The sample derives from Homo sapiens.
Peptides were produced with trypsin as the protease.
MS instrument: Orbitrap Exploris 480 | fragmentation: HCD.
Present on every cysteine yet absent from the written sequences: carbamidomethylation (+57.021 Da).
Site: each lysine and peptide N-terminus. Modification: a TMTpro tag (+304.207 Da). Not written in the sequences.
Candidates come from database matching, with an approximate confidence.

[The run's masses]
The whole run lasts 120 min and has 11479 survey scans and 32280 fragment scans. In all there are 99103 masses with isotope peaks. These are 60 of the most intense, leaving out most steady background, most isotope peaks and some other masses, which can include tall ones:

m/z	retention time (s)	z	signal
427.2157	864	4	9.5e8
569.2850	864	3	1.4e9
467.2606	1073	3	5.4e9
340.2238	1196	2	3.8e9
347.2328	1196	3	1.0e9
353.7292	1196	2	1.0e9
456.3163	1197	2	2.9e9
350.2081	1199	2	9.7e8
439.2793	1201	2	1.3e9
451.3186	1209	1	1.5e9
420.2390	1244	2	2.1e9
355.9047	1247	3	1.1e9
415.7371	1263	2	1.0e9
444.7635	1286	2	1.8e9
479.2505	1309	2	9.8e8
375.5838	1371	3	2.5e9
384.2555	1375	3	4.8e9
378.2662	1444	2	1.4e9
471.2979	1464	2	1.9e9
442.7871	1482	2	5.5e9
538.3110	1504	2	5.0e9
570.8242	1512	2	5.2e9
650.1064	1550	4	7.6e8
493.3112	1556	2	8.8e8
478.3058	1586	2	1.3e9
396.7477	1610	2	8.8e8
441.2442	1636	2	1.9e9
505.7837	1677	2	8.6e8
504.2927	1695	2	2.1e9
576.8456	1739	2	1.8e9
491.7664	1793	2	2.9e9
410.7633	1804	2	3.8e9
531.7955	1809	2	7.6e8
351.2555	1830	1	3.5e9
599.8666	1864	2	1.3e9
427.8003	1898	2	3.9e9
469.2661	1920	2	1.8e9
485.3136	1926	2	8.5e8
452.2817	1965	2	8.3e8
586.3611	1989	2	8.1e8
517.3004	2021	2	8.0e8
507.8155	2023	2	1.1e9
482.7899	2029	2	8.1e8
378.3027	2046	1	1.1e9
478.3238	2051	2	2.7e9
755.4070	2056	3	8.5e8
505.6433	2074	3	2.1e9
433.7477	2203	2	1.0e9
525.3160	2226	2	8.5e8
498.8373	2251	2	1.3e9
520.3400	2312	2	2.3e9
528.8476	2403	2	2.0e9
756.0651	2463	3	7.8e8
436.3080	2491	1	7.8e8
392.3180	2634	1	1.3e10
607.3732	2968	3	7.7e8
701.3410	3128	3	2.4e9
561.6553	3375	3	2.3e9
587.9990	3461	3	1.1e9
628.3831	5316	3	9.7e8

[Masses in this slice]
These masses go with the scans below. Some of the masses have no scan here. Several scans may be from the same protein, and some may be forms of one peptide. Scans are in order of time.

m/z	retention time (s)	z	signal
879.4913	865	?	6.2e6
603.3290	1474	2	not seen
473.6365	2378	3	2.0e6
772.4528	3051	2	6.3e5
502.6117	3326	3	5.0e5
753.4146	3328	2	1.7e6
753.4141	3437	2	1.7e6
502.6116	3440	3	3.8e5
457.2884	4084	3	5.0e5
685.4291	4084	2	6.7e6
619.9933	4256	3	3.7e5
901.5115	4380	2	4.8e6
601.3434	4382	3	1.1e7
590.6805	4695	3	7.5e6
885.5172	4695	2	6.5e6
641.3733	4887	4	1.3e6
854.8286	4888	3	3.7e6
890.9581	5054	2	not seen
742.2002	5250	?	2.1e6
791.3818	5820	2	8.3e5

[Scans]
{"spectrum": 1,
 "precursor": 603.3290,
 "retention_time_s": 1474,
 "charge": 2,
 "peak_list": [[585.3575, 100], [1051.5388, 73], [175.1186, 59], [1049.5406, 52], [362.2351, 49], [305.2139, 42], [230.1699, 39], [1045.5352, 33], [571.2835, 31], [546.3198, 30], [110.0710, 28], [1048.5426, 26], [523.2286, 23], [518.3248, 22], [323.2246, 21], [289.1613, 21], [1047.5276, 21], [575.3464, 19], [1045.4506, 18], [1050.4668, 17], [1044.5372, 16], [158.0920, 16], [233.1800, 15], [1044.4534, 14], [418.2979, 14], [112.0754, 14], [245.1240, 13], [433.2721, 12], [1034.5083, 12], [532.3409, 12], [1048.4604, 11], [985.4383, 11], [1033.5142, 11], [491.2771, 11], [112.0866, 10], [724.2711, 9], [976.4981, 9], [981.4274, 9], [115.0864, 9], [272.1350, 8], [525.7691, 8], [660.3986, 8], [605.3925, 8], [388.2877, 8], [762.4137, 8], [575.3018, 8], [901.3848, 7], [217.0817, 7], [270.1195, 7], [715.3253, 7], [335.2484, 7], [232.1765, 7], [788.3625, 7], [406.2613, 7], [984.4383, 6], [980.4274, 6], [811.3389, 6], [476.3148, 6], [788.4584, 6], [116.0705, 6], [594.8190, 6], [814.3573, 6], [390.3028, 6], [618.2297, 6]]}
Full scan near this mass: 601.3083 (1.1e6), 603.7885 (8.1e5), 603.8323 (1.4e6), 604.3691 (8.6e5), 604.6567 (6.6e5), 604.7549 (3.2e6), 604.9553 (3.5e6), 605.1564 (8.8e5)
Peptide matches:
* LNQQENR 90%
Source protein: Filamin A-interacting protein 1-like (FILIP1L, Q4L180)
Interpreted peaks:
ion	m/z
Imm-R-NH3	112.0866
y1-NH3	158.0920
y1	175.1186
y2-NH3	272.1350
y2	289.1613
intact tag	305.2139
a1	390.3028
b1	418.2979
b2	532.3409
parent-NH3(2+)	594.8190
b3	660.3986
y6	788.3625
b4	788.4584

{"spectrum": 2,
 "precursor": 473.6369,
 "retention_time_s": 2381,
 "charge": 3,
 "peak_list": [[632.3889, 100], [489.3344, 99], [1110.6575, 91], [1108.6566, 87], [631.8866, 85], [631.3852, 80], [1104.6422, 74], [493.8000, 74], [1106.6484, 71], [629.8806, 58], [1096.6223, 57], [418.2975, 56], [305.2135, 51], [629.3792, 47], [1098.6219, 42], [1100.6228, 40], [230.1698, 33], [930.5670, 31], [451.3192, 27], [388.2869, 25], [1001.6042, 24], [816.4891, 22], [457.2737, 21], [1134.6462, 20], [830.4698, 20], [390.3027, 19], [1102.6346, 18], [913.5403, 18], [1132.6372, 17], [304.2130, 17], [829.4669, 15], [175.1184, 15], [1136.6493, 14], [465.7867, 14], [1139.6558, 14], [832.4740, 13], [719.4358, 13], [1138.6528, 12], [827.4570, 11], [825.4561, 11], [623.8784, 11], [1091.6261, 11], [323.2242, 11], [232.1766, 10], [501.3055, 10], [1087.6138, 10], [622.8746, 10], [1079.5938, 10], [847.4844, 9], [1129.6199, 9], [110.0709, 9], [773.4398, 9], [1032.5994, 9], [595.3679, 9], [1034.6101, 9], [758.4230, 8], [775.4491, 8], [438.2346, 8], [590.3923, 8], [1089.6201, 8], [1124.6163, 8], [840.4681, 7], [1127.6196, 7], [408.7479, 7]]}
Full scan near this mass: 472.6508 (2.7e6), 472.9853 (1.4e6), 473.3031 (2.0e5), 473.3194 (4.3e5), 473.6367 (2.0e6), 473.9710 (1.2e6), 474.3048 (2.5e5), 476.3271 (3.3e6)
Peptide matches:
* IAPPERK 90%
Source protein: Actin, cytoplasmic 1 (ACTB, P60709) (or a close relative)
Interpreted peaks:
ion	m/z
y2(2+)	304.2130
intact tag	305.2135
a1	390.3027
y4-NH3(2+)	408.7479
b1	418.2975
y1	451.3192
y5-NH3(2+)	457.2737
y5(2+)	465.7867
b2	489.3344
y6(2+)	501.3055
y2-NH3	590.3923
y3-NH3	719.4358
y4-NH3	816.4891
y5-NH3	913.5403
y5	930.5670
y6	1001.6042

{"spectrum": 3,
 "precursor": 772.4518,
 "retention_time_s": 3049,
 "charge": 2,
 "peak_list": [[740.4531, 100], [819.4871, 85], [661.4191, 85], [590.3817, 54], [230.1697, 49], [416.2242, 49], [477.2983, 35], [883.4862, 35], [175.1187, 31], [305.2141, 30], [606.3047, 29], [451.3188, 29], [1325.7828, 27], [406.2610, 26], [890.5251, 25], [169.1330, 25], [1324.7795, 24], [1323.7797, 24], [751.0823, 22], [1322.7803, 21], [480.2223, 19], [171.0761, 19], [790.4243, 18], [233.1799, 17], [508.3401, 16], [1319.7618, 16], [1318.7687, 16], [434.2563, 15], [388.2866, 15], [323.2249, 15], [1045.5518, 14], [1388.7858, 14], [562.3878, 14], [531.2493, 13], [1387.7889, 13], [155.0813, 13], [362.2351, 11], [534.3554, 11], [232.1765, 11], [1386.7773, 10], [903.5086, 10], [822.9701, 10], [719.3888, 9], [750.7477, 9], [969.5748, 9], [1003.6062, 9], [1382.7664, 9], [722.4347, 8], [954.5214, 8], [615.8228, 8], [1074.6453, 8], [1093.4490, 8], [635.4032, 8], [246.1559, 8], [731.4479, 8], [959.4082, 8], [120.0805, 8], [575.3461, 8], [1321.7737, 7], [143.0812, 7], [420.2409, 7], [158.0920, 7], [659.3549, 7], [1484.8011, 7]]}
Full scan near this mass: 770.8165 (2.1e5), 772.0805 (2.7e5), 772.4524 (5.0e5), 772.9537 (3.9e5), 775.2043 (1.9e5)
Peptide matches:
* TALAPSTM[Oxidation]K 85%
* TALAP[Oxidation]STMK 15%
The site of the modification is ambiguous.
Source protein: Actin, cytoplasmic 1 (ACTB, P60709) (or a close relative)
Interpreted peaks (best match):
ion	m/z
intact tag	305.2141
b1	406.2610
y1	451.3188
b2	477.2983
y2-CH4SO	534.3554
a3	562.3878
b3	590.3817
y3-CH4SO	635.4032
b4	661.4191
y4-CH4SO	722.4347
parent-CH4SO(2+)	740.4531
y5-CH4SO	819.4871
y5	883.4862
y6-CH4SO	890.5251
y6	954.5214
y7-CH4SO	1003.6062
y8-CH4SO	1074.6453

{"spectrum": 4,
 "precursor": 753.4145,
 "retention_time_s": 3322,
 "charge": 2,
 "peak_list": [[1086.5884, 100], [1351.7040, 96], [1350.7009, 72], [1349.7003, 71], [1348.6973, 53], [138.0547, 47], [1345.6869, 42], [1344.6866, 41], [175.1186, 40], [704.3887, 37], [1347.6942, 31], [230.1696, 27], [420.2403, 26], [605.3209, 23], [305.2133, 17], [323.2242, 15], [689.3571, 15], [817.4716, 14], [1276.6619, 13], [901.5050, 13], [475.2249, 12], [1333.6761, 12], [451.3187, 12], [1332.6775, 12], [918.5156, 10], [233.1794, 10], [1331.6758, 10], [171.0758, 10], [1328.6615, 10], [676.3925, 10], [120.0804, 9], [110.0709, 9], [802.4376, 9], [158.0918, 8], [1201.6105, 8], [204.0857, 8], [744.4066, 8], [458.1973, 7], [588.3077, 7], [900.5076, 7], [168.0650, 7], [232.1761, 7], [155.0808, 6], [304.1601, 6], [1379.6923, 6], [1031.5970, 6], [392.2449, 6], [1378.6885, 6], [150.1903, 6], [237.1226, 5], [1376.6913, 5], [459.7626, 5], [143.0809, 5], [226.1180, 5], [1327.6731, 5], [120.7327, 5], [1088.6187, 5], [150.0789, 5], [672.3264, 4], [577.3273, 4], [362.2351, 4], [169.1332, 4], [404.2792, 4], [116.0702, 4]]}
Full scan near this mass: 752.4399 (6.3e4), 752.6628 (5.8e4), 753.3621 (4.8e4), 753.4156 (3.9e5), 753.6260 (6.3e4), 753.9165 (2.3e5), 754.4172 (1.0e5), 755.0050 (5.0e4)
Peptide matches:
* DGQVITIGNER 99%
Source protein: Actin, cytoplasmic 1 (ACTB, P60709) (or a close relative)
Interpreted peaks:
ion	m/z
y1-NH3	158.0918
y1	175.1186
y2	304.1601
intact tag	305.2133
a1	392.2449
b1	420.2403
y4-NH3	458.1973
y4	475.2249
a3	577.3273
y5	588.3077
b3	605.3209
y6-NH3	672.3264
a4	676.3925
y6	689.3571
b4	704.3887
parent-H2O(2+)	744.4066
y7	802.4376
b5	817.4716
b6-H2O	900.5076
y8	901.5050
b6	918.5156
b7	1031.5970
y10	1086.5884
b8	1088.6187

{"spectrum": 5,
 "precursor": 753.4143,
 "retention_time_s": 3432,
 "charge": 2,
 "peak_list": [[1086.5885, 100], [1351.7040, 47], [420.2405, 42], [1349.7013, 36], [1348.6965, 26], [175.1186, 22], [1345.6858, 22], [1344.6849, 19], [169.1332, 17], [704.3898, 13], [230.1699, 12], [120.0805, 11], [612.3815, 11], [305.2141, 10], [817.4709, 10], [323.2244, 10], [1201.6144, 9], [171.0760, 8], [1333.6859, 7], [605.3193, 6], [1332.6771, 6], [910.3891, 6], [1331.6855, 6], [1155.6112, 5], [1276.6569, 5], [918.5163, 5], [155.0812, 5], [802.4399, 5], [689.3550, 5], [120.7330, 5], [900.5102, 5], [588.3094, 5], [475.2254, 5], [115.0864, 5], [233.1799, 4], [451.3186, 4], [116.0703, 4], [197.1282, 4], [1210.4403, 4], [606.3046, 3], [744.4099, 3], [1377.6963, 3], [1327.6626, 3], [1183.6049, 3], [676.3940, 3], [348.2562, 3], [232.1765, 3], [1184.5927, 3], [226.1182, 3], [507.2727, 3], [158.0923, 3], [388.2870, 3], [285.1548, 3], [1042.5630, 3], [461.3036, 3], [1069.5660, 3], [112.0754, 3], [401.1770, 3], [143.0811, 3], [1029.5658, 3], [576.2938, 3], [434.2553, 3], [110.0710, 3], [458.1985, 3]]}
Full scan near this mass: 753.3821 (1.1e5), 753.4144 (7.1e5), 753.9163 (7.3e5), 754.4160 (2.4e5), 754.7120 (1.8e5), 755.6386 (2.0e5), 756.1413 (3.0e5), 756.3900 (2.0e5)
Same precursor as scan 4, but 2 min later. The peaks in common include scan 4's b5, b6, y1, y4, y5, y6, y7 and y10.
Peptide matches:
* DGQVITIGNER 99%
Source protein: Actin, cytoplasmic 1 (ACTB, P60709) (or a close relative)
Interpreted peaks:
ion	m/z
y1-NH3	158.0923
y1	175.1186
GQV internal	285.1548
intact tag	305.2141
y3-NH3	401.1770
b1	420.2405
y4-NH3	458.1985
y4	475.2254
y5	588.3094
b3	605.3193
a4	676.3940
y6	689.3550
b4	704.3898
parent-H2O(2+)	744.4099
y7	802.4399
b5	817.4709
b6-H2O	900.5102
b6	918.5163
y9	1029.5658
y10-NH3	1069.5660
y10	1086.5885

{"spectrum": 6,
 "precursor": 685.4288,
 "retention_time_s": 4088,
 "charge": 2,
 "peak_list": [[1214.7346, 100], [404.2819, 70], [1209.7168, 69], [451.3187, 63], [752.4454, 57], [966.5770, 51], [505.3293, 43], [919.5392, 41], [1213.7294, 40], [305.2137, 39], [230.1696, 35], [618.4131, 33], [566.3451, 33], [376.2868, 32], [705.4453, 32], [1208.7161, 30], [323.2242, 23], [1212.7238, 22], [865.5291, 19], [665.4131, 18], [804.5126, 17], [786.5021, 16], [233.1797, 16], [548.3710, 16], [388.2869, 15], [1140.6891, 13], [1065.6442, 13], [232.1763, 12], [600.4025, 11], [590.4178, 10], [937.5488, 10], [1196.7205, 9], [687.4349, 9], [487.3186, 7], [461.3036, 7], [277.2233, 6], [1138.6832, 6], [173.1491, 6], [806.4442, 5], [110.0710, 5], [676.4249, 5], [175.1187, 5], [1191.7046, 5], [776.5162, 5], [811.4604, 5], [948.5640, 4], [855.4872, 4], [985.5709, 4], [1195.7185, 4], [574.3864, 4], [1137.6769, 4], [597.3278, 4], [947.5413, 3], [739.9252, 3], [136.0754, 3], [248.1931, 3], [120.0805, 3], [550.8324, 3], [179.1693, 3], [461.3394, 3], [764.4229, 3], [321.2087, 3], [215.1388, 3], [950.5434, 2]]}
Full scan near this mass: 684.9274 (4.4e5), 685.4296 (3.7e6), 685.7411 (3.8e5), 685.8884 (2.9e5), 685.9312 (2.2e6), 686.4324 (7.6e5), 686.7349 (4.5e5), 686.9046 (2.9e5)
Peptide matches:
* VTISVDK 90%
* VTLSVDK 10%
The sequence fits with Ile and with Leu.
Source protein: Immunoglobulin heavy variable 4-4 (IGHV4-4, A0A075B6R2) (or a close relative)
Interpreted peaks (best match):
ion	m/z
TI internal	215.1388
intact tag	305.2137
a1	376.2868
b1	404.2819
y1	451.3187
b2-H2O	487.3186
b2	505.3293
y2	566.3451
a3	590.4178
b3-H2O	600.4025
b3	618.4131
y3	665.4131
parent-H2O(2+)	676.4249
b4-H2O	687.4349
b4	705.4453
y4	752.4454
a5	776.5162
b5-H2O	786.5021
b5	804.5126
y5	865.5291
b6	919.5392
y6-H2O	948.5640
y6	966.5770

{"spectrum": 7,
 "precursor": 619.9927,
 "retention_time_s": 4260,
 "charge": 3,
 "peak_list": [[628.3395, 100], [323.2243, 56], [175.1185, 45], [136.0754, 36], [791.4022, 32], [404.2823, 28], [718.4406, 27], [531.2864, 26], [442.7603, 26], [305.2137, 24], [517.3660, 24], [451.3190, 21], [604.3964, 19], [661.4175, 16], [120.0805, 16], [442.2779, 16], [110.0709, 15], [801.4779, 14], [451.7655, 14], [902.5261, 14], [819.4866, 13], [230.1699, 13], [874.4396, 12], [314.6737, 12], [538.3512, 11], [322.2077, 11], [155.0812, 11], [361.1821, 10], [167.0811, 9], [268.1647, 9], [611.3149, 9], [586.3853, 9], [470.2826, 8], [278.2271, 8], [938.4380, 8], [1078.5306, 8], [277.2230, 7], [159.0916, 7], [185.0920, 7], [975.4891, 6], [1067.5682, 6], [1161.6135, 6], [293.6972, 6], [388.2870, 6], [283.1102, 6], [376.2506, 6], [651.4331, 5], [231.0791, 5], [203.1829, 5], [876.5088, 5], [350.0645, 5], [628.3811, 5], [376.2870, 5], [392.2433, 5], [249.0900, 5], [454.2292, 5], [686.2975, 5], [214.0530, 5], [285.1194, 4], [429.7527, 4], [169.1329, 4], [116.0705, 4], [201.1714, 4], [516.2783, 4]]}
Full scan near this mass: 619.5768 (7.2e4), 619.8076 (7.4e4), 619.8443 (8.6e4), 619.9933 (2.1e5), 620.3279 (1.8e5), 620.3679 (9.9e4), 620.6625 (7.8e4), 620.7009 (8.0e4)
Peptide matches:
* VLSGGTTM[Oxidation]YPGIADR 99%
Source protein: Actin, cytoplasmic 1 (ACTB, P60709) (or a close relative)
Interpreted peaks:
ion	m/z
Imm-Y	136.0754
PG internal	155.0812
y1	175.1185
TM[Oxidation]-H2O internal	231.0791
TM[Oxidation] internal	249.0900
PGI internal	268.1647
intact tag	305.2137
y6(2+)	314.6737
y3	361.1821
a1	376.2870
b1	404.2823
PGIAD internal	454.2292
b2	517.3660
y5	531.2864
b3-H2O	586.3853
b3	604.3964
y6-NH3	611.3149
y6	628.3395
b4	661.4175
b5	718.4406
y7	791.4022
b6-H2O	801.4779
b6	819.4866
y8-CH4SO	874.4396
b7-H2O	902.5261
y8	938.4380
y9-CH4SO	975.4891
b8	1067.5682

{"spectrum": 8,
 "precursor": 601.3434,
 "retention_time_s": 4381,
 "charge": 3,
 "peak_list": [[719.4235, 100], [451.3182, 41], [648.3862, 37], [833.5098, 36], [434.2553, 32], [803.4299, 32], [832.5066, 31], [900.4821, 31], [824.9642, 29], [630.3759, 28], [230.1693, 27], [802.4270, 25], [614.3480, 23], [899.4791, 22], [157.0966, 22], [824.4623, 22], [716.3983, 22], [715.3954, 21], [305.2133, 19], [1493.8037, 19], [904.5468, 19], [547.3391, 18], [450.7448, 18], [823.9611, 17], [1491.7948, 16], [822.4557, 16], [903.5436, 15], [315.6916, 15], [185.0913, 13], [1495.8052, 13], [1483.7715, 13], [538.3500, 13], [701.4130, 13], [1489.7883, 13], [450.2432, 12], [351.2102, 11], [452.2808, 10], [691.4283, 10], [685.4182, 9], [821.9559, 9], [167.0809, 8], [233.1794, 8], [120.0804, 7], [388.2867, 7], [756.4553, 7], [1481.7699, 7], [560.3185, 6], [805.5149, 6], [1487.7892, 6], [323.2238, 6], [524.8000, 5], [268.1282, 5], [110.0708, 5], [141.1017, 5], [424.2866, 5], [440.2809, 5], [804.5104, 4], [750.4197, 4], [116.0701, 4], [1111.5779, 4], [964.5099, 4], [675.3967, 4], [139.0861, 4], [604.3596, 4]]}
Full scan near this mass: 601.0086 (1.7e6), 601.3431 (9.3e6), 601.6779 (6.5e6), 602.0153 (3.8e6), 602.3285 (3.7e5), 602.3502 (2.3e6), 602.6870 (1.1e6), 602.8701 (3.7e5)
Peptide matches:
* EITALAPSTM[Dioxidation]K 90%
Source protein: Actin, cytoplasmic 1 (ACTB, P60709) (or a close relative)
Interpreted peaks:
ion	m/z
PS-CO internal	157.0966
PS-H2O internal	167.0809
PS internal	185.0913
intact tag	305.2133
b1	434.2553
y5(2+)	450.2432
y1	451.3182
b2	547.3391
y2	614.3480
b3-H2O	630.3759
b3	648.3862
a4	691.4283
b4-H2O	701.4130
y3	715.3954
b4	719.4235
y4	802.4270
a5	804.5104
b5	832.5066
y5	899.4791
b6	903.5436

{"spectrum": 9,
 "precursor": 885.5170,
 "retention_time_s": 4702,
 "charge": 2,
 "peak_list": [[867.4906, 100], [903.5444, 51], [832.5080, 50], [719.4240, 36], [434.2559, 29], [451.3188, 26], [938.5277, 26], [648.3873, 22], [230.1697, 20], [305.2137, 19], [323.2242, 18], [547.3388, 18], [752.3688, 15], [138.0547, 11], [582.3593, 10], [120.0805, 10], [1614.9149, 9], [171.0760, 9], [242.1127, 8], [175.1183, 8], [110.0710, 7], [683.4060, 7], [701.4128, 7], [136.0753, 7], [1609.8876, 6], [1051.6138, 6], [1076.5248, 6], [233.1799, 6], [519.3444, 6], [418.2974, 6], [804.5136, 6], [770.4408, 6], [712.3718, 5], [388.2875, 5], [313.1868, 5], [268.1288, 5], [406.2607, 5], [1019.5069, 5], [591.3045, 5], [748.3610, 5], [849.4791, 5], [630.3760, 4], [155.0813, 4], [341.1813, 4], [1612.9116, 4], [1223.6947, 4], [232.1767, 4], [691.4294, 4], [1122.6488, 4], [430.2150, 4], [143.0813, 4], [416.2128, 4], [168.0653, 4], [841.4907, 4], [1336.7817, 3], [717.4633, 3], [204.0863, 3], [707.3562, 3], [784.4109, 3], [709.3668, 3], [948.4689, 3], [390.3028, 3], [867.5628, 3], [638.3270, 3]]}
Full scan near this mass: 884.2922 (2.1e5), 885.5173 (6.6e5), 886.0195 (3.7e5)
Relative to scan 8, the neutral mass is about 31.99 Da lighter. Recurring here: scan 8's b1, b2, b3, b4, b5, b6 and y1. Moved by the same mass: scan 8's y2 to 582.3593, y3 to 683.4060, y4 to 770.4408, y5 to 867.4906.
Peptide matches:
* EITALAPSTMK 99%
Source protein: Actin, cytoplasmic 1 (ACTB, P60709) (or a close relative)
Interpreted peaks:
ion	m/z
intact tag	305.2137
a1	406.2607
b1	434.2559
y1	451.3188
a2	519.3444
b2	547.3388
y2	582.3593
b3-H2O	630.3760
b3	648.3873
y3	683.4060
a4	691.4294
b4-H2O	701.4128
b4	719.4240
y4	770.4408
a5	804.5136
b5	832.5080
y5-H2O	849.4791
y5	867.4906
b6	903.5444
y6	938.5277
y7	1051.6138
y8	1122.6488
y9	1223.6947
y10	1336.7817

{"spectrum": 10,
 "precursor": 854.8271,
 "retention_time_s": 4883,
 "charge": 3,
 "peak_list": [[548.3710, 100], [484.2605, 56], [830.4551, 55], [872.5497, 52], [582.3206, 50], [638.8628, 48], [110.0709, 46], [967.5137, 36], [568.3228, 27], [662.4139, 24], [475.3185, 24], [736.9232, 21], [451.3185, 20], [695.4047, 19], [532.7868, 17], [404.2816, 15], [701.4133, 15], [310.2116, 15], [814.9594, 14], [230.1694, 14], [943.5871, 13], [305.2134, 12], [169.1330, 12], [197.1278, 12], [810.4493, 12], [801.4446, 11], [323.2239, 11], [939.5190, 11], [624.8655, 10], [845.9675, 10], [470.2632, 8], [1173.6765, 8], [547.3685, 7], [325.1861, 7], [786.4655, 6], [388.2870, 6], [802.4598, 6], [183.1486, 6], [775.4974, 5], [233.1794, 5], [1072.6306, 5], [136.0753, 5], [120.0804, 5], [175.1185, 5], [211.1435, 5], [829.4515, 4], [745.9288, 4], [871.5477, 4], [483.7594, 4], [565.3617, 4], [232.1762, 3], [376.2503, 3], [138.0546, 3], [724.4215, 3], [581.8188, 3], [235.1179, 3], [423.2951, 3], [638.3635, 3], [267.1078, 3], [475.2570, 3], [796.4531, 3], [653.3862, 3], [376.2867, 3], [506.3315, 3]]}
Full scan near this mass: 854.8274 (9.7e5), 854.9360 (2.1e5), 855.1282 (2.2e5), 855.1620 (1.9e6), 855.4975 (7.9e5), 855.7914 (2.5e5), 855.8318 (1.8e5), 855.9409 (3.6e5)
Peptide matches:
* VAPEEHPVLLTEAPLNPK 99%
Source protein: Actin, cytoplasmic 1 (ACTB, P60709) (or a close relative)
Interpreted peaks:
ion	m/z
Imm-H	110.0709
PV-CO internal	169.1330
PL-CO internal	183.1486
PV internal	197.1278
PL internal	211.1435
HP internal	235.1179
EH internal	267.1078
intact tag	305.2134
PVL internal	310.2116
PLN internal	325.1861
a1	376.2867
b1	404.2816
PVLL internal	423.2951
y1	451.3185
b6-H2O(2+)	475.2570
b2	475.3185
b6(2+)	484.2605
b7(2+)	532.7868
y2	548.3710
b8(2+)	582.3206
b9(2+)	638.8628
PVLLTE internal	653.3862
y3	662.4139
b10(2+)	695.4047
b4	701.4133
b11-H2O(2+)	736.9232
b11(2+)	745.9288
y4	775.4974
b12-H2O(2+)	801.4446
a5	802.4598
b12(2+)	810.4493
b5	830.4551
b13(2+)	845.9675
y5	872.5497
a6	939.5190
y6	943.5871
b6	967.5137
y7	1072.6306
y8	1173.6765

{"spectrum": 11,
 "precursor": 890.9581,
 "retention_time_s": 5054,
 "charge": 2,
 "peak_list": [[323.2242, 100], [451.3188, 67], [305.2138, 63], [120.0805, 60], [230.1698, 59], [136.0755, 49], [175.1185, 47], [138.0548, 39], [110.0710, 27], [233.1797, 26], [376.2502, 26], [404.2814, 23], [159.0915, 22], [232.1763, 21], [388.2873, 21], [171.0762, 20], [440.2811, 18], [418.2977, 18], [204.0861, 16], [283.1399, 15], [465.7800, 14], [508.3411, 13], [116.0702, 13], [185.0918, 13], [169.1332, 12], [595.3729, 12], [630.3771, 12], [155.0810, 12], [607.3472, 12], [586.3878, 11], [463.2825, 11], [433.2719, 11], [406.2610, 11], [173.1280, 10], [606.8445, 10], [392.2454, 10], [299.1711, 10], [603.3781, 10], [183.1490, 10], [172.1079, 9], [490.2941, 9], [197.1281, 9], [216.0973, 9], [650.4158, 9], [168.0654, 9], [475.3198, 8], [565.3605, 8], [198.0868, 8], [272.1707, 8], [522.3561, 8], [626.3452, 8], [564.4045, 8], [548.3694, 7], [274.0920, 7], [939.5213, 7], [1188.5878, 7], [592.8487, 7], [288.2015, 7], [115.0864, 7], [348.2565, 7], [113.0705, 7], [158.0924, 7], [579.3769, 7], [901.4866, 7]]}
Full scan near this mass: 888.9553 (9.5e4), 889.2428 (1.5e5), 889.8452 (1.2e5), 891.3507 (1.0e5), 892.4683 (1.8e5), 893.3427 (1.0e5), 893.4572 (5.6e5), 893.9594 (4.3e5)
Peptide matches: no peptide assigned

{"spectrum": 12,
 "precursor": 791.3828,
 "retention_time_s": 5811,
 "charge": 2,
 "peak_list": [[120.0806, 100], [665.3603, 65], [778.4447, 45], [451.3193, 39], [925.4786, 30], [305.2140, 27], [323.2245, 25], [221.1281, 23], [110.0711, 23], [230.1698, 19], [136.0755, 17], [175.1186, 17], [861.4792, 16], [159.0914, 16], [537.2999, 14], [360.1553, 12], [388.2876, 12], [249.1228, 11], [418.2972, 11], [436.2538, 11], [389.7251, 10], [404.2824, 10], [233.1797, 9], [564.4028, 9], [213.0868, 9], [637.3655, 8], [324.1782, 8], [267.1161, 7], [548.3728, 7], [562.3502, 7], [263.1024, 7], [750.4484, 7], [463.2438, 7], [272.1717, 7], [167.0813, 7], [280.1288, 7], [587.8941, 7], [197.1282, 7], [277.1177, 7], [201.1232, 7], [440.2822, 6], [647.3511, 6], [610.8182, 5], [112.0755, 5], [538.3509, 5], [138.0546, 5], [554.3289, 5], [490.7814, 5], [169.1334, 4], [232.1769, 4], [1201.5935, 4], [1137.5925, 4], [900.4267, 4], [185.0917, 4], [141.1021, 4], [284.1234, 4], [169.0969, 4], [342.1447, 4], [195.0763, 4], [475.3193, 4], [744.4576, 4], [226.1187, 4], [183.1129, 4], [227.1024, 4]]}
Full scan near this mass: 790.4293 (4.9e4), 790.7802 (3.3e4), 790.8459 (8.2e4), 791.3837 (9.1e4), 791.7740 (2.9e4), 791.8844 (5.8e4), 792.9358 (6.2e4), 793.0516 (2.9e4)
Peptide matches:
* MTQIM[Oxidation]FETFN 99%
Source protein: Actin, cytoplasmic 1 (ACTB, P60709) (or a close relative)
Interpreted peaks:
ion	m/z
Imm-F	120.0806
y2-NH3	263.1024
y2	280.1288
intact tag	305.2140
b1	436.2538
b2	537.2999
a3	637.3655
b3-H2O	647.3511
b3	665.3603
a4	750.4484
b4	778.4447
b5-CH4SO	861.4792
b5	925.4786
b7-CH4SO	1137.5925
b7	1201.5935

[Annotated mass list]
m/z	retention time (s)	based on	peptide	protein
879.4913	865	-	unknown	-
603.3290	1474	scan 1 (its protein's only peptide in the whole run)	LNQQENR	FILIP1L (rests on one peptide)
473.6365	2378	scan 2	IAPPERK	ACTB (or a close relative)
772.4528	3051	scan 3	TALAPSTM[Oxidation]K (site uncertain)	ACTB (or a close relative)
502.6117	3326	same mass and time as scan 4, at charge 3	DGQVITIGNER	ACTB (or a close relative)
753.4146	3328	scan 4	DGQVITIGNER	ACTB (or a close relative)
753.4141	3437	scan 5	DGQVITIGNER	ACTB (or a close relative)
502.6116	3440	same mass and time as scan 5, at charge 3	DGQVITIGNER	ACTB (or a close relative)
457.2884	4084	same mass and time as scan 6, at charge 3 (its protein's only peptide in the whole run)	VTISVDK	IGHV4-4 (or a close relative) (rests on one peptide)
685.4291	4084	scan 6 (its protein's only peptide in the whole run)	VTISVDK	IGHV4-4 (or a close relative) (rests on one peptide)
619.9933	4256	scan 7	VLSGGTTM[Oxidation]YPGIADR	ACTB (or a close relative)
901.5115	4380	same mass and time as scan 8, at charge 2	EITALAPSTM[Dioxidation]K	ACTB (or a close relative)
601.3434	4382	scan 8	EITALAPSTM[Dioxidation]K	ACTB (or a close relative)
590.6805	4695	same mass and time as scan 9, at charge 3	EITALAPSTMK	ACTB (or a close relative)
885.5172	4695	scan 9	EITALAPSTMK	ACTB (or a close relative)
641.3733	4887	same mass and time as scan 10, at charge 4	VAPEEHPVLLTEAPLNPK	ACTB (or a close relative)
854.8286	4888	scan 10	VAPEEHPVLLTEAPLNPK	ACTB (or a close relative)
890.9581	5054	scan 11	unknown	-
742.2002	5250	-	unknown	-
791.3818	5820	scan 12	MTQIM[Oxidation]FETFN	ACTB (or a close relative)

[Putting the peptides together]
- Scans 2, 3, 4, 5, 7, 8, 9, 10 and 12: 7 peptides of Actin, cytoplasmic 1 (ACTB, P60709). These scans cover residues 96-113, 119-128, 244-254, 298-312, 316-326 and 330-336 of its 375 residues. Each could also come from a close relative.